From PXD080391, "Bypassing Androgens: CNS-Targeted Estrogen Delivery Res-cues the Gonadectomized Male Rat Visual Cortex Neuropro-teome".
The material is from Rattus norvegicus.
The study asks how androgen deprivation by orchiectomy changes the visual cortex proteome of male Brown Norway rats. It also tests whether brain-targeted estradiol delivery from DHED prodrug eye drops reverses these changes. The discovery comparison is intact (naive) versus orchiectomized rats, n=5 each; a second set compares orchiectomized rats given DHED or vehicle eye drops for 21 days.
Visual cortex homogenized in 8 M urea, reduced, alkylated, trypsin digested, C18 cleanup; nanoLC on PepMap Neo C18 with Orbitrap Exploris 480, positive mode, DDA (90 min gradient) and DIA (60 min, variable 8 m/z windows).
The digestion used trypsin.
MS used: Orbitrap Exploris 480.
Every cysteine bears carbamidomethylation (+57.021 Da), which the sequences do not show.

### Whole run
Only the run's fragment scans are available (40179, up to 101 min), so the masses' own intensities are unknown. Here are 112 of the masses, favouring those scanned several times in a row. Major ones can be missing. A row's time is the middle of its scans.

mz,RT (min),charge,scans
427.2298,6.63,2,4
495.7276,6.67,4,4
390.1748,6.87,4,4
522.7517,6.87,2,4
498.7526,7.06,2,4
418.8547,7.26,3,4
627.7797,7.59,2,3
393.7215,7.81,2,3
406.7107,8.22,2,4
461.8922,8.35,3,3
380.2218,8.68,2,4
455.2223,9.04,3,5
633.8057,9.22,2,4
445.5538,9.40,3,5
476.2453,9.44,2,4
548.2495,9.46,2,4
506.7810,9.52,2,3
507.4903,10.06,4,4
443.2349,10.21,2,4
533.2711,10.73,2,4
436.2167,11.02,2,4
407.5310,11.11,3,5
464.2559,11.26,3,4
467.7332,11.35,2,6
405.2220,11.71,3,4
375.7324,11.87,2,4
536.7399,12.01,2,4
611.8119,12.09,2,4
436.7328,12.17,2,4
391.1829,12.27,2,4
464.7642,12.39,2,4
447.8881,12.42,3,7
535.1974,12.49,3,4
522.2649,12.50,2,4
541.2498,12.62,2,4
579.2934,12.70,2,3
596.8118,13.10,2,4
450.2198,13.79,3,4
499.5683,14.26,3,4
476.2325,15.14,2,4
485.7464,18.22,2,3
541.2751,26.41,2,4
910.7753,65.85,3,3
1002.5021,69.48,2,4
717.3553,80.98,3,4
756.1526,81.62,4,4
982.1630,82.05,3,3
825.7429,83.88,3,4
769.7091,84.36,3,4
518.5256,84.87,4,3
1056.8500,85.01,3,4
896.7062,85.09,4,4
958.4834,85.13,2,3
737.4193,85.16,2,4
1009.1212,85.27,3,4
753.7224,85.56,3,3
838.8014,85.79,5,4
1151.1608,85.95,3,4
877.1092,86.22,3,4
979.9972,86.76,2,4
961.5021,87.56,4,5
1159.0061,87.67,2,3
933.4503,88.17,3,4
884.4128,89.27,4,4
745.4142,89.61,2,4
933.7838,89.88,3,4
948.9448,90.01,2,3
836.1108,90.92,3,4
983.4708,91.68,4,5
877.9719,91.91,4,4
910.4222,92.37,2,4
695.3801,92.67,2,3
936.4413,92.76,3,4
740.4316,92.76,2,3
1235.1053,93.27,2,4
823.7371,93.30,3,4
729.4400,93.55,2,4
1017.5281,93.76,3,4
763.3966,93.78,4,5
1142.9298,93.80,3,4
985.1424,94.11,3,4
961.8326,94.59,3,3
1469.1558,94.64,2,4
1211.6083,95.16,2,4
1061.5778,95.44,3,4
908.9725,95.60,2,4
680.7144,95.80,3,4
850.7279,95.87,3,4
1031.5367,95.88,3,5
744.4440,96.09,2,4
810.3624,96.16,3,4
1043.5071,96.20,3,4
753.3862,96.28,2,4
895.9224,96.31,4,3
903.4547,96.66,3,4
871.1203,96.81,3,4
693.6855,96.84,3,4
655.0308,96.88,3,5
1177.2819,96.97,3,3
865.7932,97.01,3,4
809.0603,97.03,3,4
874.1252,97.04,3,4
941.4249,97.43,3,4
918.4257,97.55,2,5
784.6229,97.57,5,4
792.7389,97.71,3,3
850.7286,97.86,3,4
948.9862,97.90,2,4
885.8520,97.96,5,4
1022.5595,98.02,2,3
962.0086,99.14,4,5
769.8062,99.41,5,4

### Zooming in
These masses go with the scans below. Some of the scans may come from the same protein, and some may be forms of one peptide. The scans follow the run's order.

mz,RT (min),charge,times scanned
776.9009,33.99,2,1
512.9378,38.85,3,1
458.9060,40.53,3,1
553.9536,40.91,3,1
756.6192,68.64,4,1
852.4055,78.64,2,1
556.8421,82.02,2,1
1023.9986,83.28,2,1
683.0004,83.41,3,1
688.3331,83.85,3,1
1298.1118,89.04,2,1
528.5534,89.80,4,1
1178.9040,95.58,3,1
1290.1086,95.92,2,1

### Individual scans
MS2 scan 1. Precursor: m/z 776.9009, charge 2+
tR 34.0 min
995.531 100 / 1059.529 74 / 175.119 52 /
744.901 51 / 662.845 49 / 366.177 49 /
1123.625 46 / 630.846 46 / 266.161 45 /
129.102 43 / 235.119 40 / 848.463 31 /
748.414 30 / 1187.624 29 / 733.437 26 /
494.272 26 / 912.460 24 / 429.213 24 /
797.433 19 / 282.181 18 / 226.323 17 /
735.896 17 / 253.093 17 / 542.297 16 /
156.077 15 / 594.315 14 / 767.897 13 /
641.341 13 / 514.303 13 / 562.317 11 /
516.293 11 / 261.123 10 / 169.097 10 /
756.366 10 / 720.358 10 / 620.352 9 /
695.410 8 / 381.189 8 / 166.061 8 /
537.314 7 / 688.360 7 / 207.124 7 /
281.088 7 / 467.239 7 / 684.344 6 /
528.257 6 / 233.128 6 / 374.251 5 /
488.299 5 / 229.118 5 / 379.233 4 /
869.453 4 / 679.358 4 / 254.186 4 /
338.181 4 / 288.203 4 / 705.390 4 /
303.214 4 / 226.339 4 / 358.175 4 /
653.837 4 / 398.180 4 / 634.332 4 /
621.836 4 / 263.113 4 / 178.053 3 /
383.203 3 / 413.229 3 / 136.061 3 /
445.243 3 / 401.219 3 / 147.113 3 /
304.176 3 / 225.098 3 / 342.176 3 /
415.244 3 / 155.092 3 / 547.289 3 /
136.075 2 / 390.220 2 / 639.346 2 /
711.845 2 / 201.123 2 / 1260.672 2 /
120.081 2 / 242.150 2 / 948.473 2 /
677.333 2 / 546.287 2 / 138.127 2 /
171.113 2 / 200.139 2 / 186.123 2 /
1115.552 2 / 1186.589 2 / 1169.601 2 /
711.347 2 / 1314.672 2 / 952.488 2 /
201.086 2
Sequence: LDHKFDLM(+15.99)YAKR (99%)
Marked peaks: y1 175.119, y2 303.214, y3 374.251, y4 537.314, y5 684.344, y6 797.433, y7 912.460, y8 1059.529, y9 1187.624, y9^2+ 594.315, y10^2+ 662.845, y11^2+ 720.358, b2 229.118, b3 366.177, b4 494.272, b5 641.341, b6 756.366, b7 869.453, y5-CH4SO 620.352, y6-CH4SO 733.437, y7-CH4SO 848.463, y8-CH4SO 995.531, y9-CH4SO 1123.625, y9-CH4SO^2+ 562.317, y10-CH4SO^2+ 630.846, y10-H2O^2+ 653.837, y11-CH4SO^2+ 688.360, y11-H2O^2+ 711.347, y11-NH3^2+ 711.845, b8-CH4SO 952.488, b9-CH4SO 1115.552, b10-CH4SO 1186.589, a2 201.123, a3 338.181, precursor-CH4SO^2+ 744.901, precursor-H2O^2+ 767.897, internal DHK 381.189, internal HKF 413.229, internal DHKF 528.257, F immonium 120.081, Y immonium 136.075

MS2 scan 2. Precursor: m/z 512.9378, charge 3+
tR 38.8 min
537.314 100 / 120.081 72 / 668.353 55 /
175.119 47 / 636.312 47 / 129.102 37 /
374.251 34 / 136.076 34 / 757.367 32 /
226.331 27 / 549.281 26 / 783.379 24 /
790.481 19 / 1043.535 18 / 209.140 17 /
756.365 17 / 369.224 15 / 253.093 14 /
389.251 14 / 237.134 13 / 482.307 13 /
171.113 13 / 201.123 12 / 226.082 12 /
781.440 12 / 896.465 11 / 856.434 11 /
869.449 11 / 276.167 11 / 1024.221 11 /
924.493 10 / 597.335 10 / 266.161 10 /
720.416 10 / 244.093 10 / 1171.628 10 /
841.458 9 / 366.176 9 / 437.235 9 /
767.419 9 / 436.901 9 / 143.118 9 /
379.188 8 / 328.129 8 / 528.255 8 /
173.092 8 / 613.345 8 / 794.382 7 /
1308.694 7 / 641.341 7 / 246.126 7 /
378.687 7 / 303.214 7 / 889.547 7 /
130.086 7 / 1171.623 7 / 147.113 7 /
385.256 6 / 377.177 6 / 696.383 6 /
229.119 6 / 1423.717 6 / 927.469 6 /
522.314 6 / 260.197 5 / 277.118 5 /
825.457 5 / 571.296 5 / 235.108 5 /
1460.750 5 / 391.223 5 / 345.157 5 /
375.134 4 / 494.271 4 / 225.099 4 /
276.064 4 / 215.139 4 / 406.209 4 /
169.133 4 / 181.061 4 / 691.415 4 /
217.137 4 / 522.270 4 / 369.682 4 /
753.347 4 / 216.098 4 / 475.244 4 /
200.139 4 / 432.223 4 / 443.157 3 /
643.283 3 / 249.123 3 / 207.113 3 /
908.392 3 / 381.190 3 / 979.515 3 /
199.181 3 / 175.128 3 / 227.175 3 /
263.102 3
Against scan 1, the neutral mass is about 16.00 Da lighter. The peaks in common include scan 1's b4, b5, b6, b7, y1, y2, y3 and y4. Moved by the same mass: that scan's y5 to 668.353, y6 to 781.440, y7 to 896.465, y8 to 1043.535, y9 to 1171.628.
Sequence: LDHKFDLMYAKR (99%)
Marked peaks: y1 175.119, y2 303.214, y3 374.251, y4 537.314, y5 668.353, y6 781.440, y6^2+ 391.223, y7 896.465, y8 1043.535, y8^2+ 522.270, y9 1171.628, y10 1308.694, y10^3+ 436.901, y11 1423.717, y11^3+ 475.244, b2 229.119, b3 366.176, b4 494.271, b5 641.341, b6 756.365, b6^2+ 378.687, b7 869.449, b6-H2O^2+ 369.682, a2 201.123, a5 613.345, a7 841.458, internal AK 200.139, internal YA-CO 207.113, internal DH-CO 225.099, internal YA 235.108, internal DH 253.093, internal FD 263.102, internal HK 266.161, internal DHK 381.190, internal DHKF 528.255, F immonium 120.081, Y immonium 136.076, y10^3+ isotope 437.235
Probably co-isolated: HVVFGQVIK (2+), giving y1 147.113, b2 237.134, y2 260.197, y6 691.415, b7 767.419, y7 790.481, y8 889.547

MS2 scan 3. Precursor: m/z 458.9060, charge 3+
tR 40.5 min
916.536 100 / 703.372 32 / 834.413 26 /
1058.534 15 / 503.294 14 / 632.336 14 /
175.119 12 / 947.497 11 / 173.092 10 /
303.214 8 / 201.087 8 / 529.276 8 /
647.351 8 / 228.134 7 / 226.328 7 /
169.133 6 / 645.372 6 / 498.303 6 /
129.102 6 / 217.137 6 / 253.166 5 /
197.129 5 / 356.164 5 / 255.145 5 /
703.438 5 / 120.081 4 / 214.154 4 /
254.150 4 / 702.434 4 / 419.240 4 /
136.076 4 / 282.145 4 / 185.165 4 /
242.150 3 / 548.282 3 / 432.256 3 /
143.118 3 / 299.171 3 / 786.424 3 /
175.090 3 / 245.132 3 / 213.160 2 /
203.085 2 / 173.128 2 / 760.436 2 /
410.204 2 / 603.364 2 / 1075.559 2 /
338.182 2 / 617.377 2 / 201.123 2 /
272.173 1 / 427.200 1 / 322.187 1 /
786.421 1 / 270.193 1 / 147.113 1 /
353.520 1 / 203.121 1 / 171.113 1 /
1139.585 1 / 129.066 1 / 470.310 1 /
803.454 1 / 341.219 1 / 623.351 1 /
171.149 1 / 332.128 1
Sequence: EAVQLMAEAEKR (99%)
Marked peaks: y1 175.119, y2 303.214, y3 432.256, y4 503.294, y5 632.336, y6 703.372, y7 834.413, y8 947.497, y9 1075.559, b2 201.087, y9-NH3 1058.534, y9-H2O^2+ 529.276, b3-H2O 282.145, b4-H2O 410.204, a2 173.092, internal AVQ 299.171, internal MAE 332.128, internal VQL 341.219
Probably co-isolated: LRVEFPR (2+), giving b2 270.193, y2 272.173, y3 419.240, b4 498.303, y4 548.282, b5 645.372, y5 647.351, y6 803.454

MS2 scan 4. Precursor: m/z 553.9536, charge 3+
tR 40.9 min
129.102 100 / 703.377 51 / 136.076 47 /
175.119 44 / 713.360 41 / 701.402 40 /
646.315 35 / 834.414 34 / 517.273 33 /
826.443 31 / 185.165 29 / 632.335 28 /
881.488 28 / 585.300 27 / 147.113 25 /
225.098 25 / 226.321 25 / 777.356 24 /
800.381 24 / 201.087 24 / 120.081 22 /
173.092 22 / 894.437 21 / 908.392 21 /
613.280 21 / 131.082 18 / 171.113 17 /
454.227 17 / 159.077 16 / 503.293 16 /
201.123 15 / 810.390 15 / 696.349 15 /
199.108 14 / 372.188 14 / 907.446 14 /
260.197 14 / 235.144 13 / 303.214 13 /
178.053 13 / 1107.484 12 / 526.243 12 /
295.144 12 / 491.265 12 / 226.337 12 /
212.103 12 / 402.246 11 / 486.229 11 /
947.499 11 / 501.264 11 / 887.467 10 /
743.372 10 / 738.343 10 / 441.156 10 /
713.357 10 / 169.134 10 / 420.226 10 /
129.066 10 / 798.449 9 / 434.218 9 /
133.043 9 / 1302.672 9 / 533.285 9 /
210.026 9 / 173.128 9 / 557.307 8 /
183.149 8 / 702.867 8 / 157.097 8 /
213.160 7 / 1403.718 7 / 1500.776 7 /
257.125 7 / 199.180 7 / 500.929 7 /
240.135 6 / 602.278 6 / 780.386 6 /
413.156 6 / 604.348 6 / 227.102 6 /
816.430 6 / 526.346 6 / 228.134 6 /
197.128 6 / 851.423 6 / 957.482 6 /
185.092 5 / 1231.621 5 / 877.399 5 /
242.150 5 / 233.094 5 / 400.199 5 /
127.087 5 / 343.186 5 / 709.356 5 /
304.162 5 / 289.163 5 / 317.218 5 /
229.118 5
Against scan 3, this peptide measures about 285.14 Da heavier. Recurring here: that scan's y1, y2, y4, y5, y6, y7 and y8. Shifted by that mass: that scan's b2 to 486.229 (b4 here).
Sequence: EREAVQLMAEAEKR (99%)
Marked peaks: y1 175.119, y2 303.214, y4 503.293, y5 632.335, y6 703.377, y7 834.414, y8 947.499, b4 486.229, b5 585.300, b6 713.357, b7 826.443, b8 957.482, b13^2+ 743.372, y6-H2O^2+ 343.186, a5 557.307, a7 798.449
Probably co-isolated: AEMMELNDR (2+), giving b2 201.087, y4 517.273, y5 646.315, y6 777.356, y7 908.392

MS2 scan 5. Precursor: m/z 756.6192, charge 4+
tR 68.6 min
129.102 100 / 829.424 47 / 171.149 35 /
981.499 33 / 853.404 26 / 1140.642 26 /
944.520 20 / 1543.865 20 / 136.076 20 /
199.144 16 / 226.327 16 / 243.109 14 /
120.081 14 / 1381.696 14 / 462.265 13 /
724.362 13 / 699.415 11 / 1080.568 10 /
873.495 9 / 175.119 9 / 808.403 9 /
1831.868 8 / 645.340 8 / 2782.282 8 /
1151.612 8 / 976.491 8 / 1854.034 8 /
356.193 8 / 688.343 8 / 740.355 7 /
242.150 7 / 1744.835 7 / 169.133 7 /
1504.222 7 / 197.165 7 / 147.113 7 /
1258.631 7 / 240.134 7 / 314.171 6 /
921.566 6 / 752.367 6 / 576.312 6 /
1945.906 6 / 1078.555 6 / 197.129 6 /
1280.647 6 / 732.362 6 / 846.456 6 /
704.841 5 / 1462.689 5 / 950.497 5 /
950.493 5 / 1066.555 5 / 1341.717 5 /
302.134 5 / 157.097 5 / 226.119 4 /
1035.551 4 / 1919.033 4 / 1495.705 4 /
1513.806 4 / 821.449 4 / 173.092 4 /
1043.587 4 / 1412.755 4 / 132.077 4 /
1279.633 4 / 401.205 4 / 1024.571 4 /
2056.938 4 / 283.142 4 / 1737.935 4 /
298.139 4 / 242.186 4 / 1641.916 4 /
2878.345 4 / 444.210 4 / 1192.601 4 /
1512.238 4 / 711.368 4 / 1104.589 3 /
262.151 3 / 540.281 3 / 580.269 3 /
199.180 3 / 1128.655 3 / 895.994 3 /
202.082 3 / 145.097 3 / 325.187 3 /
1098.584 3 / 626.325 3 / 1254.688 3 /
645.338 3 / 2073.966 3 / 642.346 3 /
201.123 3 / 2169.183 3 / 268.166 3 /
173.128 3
Sequence: KLLEAHEEQNSEAYTEAVKEFDSISR (99%)
Marked peaks: y1 175.119, y2 262.151, y4 462.265, y6 724.362, y7 853.404, y8 981.499, y9 1080.568, y10 1151.612, y10^2+ 576.312, y11 1280.647, y12 1381.696, y14^2+ 808.403, y15 1744.835, y16 1831.868, y17 1945.906, y18 2073.966, y24 2782.282, b2 242.186, b7 821.449, b8 950.493, b9 1078.555, b10 1192.601, b11 1279.633, b12^2+ 704.841, b13^2+ 740.355, y18-NH3 2056.938, y25-NH3 2878.345, b3-H2O^2+ 169.133, b13-NH3 1462.689, precursor-NH3^4+ 752.367, precursor^2+ 1512.238, internal TEA 302.134, F immonium 120.081, Y immonium 136.076
Probably co-isolated: VVDSLQLTASNPVATPVDWKK (3+), giving y1 147.113, b2 199.144, b3 314.171, b4 401.205, b6 642.346, y8 944.520, y9 1043.587, y10 1140.642, y11 1254.688, y12 1341.717, y13 1412.755, y14 1513.806

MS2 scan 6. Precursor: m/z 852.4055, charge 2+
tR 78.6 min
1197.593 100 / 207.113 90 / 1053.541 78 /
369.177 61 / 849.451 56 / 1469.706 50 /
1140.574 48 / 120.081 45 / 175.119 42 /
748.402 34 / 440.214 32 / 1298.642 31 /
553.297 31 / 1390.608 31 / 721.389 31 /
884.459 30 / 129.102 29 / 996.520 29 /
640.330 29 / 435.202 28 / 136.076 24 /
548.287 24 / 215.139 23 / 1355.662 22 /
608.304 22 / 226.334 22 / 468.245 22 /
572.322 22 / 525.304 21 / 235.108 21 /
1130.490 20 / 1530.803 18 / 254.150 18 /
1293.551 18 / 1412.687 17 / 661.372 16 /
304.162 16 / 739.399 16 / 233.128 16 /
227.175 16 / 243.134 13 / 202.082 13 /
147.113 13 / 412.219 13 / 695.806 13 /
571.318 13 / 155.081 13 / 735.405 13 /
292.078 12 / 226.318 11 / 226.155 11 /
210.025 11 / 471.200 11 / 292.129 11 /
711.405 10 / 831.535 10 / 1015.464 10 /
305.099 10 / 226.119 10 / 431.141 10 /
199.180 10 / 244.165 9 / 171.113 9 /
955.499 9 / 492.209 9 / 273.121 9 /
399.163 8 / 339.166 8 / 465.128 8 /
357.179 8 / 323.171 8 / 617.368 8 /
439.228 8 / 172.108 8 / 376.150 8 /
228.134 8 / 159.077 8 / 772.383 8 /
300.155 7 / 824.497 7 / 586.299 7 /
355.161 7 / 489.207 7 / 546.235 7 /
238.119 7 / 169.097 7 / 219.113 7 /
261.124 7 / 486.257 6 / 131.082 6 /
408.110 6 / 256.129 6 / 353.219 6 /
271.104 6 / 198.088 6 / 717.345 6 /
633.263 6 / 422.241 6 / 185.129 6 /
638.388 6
Sequence: SFGGGTGSGFTSLLMER (99%)
Marked peaks: y1 175.119, y2 304.162, y3 435.202, y4 548.287, y5 661.372, y6 748.402, y7 849.451, y8 996.520, y9 1053.541, y10 1140.574, y11 1197.593, y12 1298.642, y13 1355.662, y14 1412.687, y15 1469.706, b2 235.108, b3 292.129, b6-H2O 489.207, b7-H2O 546.235, b8-H2O 633.263, a2 207.113, internal GT-CO 131.082, internal GT 159.077, internal LL-CO 199.180, internal GSG 202.082, internal LL 227.175, internal GGGT 273.121, F immonium 120.081

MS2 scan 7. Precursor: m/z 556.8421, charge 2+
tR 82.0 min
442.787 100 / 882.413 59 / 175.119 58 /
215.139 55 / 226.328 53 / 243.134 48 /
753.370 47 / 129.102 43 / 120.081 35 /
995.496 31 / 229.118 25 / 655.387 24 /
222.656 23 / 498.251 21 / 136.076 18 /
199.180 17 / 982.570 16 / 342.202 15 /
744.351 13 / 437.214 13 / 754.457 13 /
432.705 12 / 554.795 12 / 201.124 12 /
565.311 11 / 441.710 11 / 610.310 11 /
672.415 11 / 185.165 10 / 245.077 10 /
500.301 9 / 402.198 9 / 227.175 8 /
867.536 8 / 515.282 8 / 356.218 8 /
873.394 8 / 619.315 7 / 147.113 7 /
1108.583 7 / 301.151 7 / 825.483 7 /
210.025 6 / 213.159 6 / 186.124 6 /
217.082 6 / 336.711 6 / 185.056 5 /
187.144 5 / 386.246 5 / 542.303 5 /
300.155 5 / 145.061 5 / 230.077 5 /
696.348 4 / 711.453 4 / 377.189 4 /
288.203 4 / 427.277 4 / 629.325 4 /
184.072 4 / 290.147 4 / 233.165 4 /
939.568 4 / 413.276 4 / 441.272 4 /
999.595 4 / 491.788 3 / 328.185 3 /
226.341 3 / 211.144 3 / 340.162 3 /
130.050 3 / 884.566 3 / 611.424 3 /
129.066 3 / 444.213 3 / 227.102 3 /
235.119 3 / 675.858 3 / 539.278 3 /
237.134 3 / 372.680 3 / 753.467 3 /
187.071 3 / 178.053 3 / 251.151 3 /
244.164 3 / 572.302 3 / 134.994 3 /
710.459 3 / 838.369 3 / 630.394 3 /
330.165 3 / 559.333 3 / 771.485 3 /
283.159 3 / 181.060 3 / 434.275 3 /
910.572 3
Sequence: IDLVLDRIR (99%)
Marked peaks: y1 175.119, y2 288.203, y4 559.333, y5 672.415, y5^2+ 336.711, y6 771.485, y6^2+ 386.246, y7 884.566, y7^2+ 442.787, y8 999.595, y8^2+ 500.301, b2 229.118, b3 342.202, b4 441.272, b7 825.483, y3-NH3 427.277, y4-NH3 542.303, y5-NH3 655.387, y6-H2O 753.467, y6-NH3 754.457, y7-NH3 867.536, y7-NH3^2+ 434.275, y8-NH3 982.570, y8-NH3^2+ 491.788, a2 201.124, a4 413.276, internal DLV 328.185

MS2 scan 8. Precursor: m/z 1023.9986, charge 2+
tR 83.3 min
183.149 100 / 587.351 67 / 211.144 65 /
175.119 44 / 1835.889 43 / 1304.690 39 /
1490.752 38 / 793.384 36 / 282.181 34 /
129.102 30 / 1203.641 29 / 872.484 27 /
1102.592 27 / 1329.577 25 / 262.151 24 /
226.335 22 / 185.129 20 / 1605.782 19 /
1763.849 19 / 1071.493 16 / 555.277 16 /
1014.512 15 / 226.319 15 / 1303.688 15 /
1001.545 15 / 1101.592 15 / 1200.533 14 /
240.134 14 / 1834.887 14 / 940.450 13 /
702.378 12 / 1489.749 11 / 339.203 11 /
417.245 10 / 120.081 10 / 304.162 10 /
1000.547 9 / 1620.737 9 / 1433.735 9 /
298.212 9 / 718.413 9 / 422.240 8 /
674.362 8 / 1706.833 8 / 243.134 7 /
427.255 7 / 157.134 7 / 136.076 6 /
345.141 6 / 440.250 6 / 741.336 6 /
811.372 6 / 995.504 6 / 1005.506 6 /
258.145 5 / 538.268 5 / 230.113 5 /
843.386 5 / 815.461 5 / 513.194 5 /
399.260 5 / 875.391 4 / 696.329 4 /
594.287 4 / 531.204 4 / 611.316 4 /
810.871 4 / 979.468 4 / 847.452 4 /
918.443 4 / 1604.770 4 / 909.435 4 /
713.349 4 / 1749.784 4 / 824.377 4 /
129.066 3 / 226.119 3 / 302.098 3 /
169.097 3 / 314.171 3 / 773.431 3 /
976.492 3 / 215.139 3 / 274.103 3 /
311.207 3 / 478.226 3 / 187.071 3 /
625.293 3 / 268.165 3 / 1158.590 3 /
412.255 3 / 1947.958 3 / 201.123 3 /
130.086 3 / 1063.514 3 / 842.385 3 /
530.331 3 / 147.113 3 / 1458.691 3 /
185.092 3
Sequence: LALEKYEEMFPAFTDSR (99%)
Marked peaks: y1 175.119, y2 262.151, y4 478.226, y5 625.293, y6 696.329, y7 793.384, y8 940.450, y9 1071.493, y10 1200.533, y11 1329.577, y13 1620.737, y13^2+ 810.871, y14 1749.784, y14^2+ 875.391, b2 185.129, b3 298.212, b4 427.255, b6 718.413, b7 847.452, b8 976.492, a2 157.134, a4 399.260, internal ALE 314.171, F immonium 120.081, Y immonium 136.076, y13^2+ isotope 811.372

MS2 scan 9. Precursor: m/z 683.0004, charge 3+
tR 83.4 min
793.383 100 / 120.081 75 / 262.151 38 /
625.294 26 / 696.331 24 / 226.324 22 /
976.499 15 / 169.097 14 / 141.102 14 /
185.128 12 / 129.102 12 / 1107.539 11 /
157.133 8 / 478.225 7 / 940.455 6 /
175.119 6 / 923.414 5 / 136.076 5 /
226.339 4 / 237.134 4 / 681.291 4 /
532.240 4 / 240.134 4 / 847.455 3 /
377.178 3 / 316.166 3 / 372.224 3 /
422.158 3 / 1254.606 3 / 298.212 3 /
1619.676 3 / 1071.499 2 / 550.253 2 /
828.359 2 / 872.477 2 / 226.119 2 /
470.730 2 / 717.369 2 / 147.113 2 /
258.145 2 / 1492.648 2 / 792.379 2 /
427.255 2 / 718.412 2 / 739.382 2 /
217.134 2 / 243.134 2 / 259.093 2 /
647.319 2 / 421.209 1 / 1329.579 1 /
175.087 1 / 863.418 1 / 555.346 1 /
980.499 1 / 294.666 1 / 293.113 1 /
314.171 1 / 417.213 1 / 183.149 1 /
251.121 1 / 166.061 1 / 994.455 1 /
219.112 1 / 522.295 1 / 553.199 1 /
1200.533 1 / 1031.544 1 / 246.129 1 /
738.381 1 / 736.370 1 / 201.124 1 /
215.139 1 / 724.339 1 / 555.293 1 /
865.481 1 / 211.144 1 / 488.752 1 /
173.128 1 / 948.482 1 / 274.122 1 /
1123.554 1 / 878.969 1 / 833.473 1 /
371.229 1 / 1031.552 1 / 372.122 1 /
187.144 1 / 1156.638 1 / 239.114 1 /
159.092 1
The same neutral mass as scan 8, in a different charge state and at about the same time. Recurring here: that scan's y4, y5, y6, y7, y8, y9, y10 and y11.
Sequence: LALEKYEEMFPAFTDSR (99%)
Marked peaks: y1 175.119, y2 262.151, y3 377.178, y4 478.225, y5 625.294, y6 696.331, y7 793.383, y8 940.455, y8^2+ 470.730, y9 1071.499, y10 1200.533, y11 1329.579, y12 1492.648, b2 185.128, b3 298.212, b4 427.255, b5 555.346, b6 718.412, b7 847.455, b8 976.499, b8^2+ 488.752, b9 1107.539, b10 1254.606, a2 157.133, internal PA-CO 141.102, internal PA 169.097, internal LE-CO 215.139, internal AF 219.112, internal EK-H2O 240.134, internal LE 243.134, internal EK 258.145, internal EE 259.093, internal YE 293.113, internal ALE 314.171, internal FPA 316.166, internal LEK 371.229, internal PAFT 417.213, internal EKY 421.209, internal YEE 422.158, internal PAFTD 532.240, internal EKYE 550.253, internal YEEM 553.199, F immonium 120.081, Y immonium 136.076

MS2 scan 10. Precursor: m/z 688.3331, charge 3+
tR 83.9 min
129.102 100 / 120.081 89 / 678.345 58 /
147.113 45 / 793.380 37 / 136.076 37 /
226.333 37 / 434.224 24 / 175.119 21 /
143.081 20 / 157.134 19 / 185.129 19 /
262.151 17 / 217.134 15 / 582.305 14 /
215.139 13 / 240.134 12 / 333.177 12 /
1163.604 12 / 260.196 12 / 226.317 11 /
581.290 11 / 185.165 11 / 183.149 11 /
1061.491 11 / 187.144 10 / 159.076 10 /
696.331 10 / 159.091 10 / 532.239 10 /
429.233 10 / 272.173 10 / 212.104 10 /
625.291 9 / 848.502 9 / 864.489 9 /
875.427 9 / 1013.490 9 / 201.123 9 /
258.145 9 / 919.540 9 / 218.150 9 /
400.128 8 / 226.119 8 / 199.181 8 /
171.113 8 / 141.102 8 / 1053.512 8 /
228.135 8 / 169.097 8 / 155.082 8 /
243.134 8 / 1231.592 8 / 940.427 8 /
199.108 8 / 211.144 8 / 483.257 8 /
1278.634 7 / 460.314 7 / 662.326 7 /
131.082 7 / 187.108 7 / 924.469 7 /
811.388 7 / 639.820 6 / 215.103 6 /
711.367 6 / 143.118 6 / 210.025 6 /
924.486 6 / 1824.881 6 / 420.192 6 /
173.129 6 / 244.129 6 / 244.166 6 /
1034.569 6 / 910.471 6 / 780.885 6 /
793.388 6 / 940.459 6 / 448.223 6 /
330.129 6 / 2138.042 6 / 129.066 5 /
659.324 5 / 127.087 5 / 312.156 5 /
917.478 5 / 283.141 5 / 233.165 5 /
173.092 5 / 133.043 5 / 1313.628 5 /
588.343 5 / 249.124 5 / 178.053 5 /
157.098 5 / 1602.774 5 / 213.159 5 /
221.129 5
Relative to scan 8, the neutral mass is about 15.99 Da heavier. Shared peaks include scan 8's b2, y1, y2, y5, y6, y7 and y8.
Sequence: LALEKYEEM(+15.99)FPAFTDSR (90%)
Marked peaks: y1 175.119, y2 262.151, y5 625.291, y6 696.331, y7 793.380, y8 940.459, b2 185.129, a2 157.134, internal PAFTD 532.239, F immonium 120.081, Y immonium 136.076

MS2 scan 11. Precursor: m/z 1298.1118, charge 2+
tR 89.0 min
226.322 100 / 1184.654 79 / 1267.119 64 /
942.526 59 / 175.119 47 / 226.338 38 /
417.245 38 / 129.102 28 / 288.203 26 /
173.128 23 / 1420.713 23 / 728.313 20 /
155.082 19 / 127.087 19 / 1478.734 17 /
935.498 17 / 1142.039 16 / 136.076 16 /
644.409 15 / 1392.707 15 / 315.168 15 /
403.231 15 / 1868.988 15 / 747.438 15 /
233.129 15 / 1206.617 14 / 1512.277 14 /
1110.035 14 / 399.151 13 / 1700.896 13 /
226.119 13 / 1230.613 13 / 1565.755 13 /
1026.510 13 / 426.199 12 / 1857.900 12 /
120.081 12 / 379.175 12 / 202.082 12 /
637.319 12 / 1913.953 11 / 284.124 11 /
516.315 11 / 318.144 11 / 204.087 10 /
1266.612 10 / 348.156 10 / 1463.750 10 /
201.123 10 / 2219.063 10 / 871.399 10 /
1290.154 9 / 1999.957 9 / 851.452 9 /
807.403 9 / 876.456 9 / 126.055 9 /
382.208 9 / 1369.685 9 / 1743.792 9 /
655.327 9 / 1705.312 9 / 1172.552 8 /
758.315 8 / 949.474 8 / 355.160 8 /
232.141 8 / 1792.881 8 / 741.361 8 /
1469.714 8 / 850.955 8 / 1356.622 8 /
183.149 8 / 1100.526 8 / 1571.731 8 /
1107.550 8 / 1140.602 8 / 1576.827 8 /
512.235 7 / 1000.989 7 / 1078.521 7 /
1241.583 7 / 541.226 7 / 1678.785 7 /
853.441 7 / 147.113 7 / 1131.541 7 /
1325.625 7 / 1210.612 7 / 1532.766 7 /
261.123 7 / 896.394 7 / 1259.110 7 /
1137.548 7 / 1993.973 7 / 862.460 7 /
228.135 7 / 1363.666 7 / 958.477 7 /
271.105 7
Sequence: KADPQEAINCLNAAIDIYTDM(+15.99)GR (90%)
Marked peaks: y1 175.119, y2 232.141, y3 379.175, y6 758.315, y7 871.399, y11 1241.583, b3 315.168, b8 853.441, b18^2+ 1000.989, y7-CH4SO 807.403, y15-CH4SO 1678.785, b9-H2O 949.474, b20-NH3^2+ 1100.526, Y immonium 136.076

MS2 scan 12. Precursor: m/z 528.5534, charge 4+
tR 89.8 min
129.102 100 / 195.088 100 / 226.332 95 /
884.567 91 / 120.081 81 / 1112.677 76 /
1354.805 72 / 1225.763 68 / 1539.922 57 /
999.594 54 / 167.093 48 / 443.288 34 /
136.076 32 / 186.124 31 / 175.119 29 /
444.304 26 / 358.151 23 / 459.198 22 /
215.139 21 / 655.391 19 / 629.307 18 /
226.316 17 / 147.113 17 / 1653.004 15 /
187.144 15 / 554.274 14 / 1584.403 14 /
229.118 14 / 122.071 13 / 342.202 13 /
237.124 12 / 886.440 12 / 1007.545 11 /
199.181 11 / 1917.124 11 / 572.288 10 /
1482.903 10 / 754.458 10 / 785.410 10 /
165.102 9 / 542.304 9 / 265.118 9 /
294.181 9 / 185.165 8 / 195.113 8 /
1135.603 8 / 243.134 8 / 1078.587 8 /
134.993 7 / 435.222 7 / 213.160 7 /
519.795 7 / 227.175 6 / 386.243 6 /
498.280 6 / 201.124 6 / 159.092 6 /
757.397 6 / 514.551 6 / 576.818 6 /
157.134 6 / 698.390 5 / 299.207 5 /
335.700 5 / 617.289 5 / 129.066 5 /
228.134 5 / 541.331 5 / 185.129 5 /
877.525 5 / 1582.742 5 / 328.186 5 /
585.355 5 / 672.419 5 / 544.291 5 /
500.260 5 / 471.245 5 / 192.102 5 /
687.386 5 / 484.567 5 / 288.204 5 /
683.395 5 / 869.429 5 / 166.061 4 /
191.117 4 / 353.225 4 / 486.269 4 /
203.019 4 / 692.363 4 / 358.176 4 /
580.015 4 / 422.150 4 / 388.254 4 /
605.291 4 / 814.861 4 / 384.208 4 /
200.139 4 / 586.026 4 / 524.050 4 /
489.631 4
Relative to scan 7, this peptide measures about 998.51 Da heavier. The peaks in common include scan 7's y1, y2, y5, y6^2+, y7 and y8.
Sequence: GHYTIGKEIIDLVLDRIR (99%)
Marked peaks: y1 175.119, y2 288.204, y3 444.304, y5 672.419, y6^2+ 386.243, y7 884.567, y8 999.594, y9 1112.677, y10 1225.763, y11 1354.805, y12 1482.903, y13 1539.922, y14 1653.004, y15^2+ 877.525, y15^3+ 585.355, y16 1917.124, b2 195.088, b3 358.151, b4 459.198, b5 572.288, b6 629.307, b7 757.397, b8 886.440, y4-NH3 542.304, y5-NH3 655.391, y6-NH3 754.458, b5-H2O 554.274, a2 167.093, a5 544.291, precursor-H2O^4+ 524.050, internal LV-CO 185.165, internal GK 186.124, internal TI-CO 187.144, internal II-CO 199.181, internal ID-CO 201.124, internal LV 213.160, internal TI 215.139, internal II 227.175, internal ID 229.118, internal YT-CO 237.124, internal EI 243.134, internal YT 265.118, internal IGK 299.207, internal DLV 328.186, internal IID 342.202, internal YTIG 435.222, internal EIID 471.245, Y immonium 136.076

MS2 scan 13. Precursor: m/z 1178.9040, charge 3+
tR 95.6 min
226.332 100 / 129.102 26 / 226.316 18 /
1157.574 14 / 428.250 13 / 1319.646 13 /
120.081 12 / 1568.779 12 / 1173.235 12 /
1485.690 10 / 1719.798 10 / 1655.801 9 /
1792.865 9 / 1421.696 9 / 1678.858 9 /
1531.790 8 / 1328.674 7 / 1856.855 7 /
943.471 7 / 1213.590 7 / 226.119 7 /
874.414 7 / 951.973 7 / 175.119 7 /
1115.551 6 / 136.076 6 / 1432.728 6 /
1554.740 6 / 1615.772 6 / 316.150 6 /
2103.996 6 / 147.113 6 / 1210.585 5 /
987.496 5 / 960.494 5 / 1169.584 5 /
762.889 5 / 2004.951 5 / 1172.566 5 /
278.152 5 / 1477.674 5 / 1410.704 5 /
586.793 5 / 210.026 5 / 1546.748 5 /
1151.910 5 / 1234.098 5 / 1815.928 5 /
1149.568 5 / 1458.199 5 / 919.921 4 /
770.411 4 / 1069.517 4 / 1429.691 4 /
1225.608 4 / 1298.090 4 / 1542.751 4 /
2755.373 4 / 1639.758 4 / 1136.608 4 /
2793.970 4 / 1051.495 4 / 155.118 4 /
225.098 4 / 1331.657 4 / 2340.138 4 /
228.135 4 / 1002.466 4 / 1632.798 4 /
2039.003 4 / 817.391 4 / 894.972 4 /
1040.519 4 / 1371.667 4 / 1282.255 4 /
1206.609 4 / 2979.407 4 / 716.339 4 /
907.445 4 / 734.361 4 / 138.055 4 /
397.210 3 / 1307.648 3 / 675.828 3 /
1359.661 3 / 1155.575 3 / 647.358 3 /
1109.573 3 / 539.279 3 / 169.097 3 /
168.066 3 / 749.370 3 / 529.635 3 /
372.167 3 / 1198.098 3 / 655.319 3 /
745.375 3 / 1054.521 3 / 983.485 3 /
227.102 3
Sequence: KLADQCTGLQGFLVFHSFGGGTGSGFTSLLM(+15.99)ER (99%)
Marked peaks: y1 175.119, y9 1069.517, y11 1213.590, y13 1371.667, y15 1485.690, y16 1632.798, y17 1719.798, y18 1856.855, y19^2+ 1002.466, y23^2+ 1210.585, y26^2+ 1359.661, y28 2979.407, b4 428.250, b6 716.339, b7 817.391, b8 874.414, b9 987.496, b10 1115.551, b11 1172.566, b11^2+ 586.793, b12 1319.646, b13 1432.728, b14 1531.790, b15 1678.858, b16 1815.928, b17^2+ 951.973, b28^2+ 1429.691, b30^2+ 1542.751, y15-CH4SO 1421.696, y15-H2O^2+ 734.361, y16-NH3 1615.772, y17-CH4SO 1655.801, y18-CH4SO 1792.865, y18-H2O^2+ 919.921, y20-CH4SO 2039.003, y27-CH4SO 2755.373, b5-NH3 539.279, b17-NH3^2+ 943.471, precursor-CH4SO^3+ 1157.574, precursor-NH3^3+ 1173.235, internal FHS 372.167, F immonium 120.081

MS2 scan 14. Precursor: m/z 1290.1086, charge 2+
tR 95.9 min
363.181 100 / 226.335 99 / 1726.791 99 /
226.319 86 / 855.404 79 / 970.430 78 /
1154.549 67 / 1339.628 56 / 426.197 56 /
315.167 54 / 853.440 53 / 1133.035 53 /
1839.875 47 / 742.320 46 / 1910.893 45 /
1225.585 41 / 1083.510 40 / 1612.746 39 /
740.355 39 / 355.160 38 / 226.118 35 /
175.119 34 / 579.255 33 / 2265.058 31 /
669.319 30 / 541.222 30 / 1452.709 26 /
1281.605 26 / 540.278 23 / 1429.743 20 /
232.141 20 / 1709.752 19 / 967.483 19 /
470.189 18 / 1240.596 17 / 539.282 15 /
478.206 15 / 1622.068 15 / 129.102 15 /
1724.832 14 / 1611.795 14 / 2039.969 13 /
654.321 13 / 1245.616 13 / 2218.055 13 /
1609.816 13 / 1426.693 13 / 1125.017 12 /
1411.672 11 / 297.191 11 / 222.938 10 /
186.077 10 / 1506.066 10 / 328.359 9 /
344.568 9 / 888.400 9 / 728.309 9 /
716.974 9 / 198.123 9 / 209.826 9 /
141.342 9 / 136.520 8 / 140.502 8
Relative to scan 11, this peptide measures about 16.01 Da lighter. Recurring here: scan 11's b3, b8, y1 and y2. Moved by the same mass: that scan's y6 to 742.320, y7 to 855.404, y11 to 1225.585.
Sequence: KADPQEAINCLNAAIDIYTDMGR (99%)
Marked peaks: y1 175.119, y2 232.141, y3 363.181, y4 478.206, y5 579.255, y6 742.320, y7 855.404, y8 970.430, y9 1083.510, y10 1154.549, y11 1225.585, y12 1339.628, y13 1452.709, y14 1612.746, y15 1726.791, y16 1839.875, y17 1910.893, y18 2039.969, y20 2265.058, y20^2+ 1133.035, b3 315.167, b5 540.278, b6 669.319, b7 740.355, b8 853.440, b9 967.483, b11 1240.596, b15 1609.816, b16 1724.832, y15-NH3 1709.752, precursor-NH3^2+ 1281.605, internal PQ-CO 198.123, internal PQ 226.118, internal PQE 355.160, internal PQEA 426.197, internal DPQE 470.189, internal PQEAI 539.282

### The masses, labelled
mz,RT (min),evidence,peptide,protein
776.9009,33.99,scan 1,LDHKFDLM(+15.99)YAKR,Tuba1a (or a close relative)
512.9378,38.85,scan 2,LDHKFDLMYAKR,Tuba1a (or a close relative)
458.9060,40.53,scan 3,EAVQLMAEAEKR,Napb
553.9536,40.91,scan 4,EREAVQLMAEAEKR,Napb
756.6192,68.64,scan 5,KLLEAHEEQNSEAYTEAVKEFDSISR,Napb
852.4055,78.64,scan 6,SFGGGTGSGFTSLLMER,Tuba1a (or a close relative)
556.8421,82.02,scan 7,IDLVLDRIR,Tuba1a (or a close relative)
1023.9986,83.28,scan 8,LALEKYEEMFPAFTDSR,Napb
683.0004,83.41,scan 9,LALEKYEEMFPAFTDSR,Napb
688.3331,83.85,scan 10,LALEKYEEM(+15.99)FPAFTDSR,Napb
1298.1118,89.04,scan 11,KADPQEAINCLNAAIDIYTDM(+15.99)GR,Napb
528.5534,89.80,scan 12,GHYTIGKEIIDLVLDRIR,Tuba1a (or a close relative)
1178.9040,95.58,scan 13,KLADQCTGLQGFLVFHSFGGGTGSGFTSLLM(+15.99)ER,Tuba1a (or a close relative)
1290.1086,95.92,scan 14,KADPQEAINCLNAAIDIYTDMGR,Napb

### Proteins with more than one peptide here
- Scans 1, 2, 6, 7, 12 and 13: 5 peptides of Tubulin alpha-1A chain (Tuba1a, P68370). These scans cover residues 106-156 and 391-402 of its 451 residues. Each could also come from a close relative.
- Scans 3, 4, 5, 8, 9, 10, 11 and 14: 5 peptides of Beta-soluble NSF attachment protein (Napb, P85969). These scans cover residues 7-20, 94-116, 222-238 and 245-270 of its 297 residues.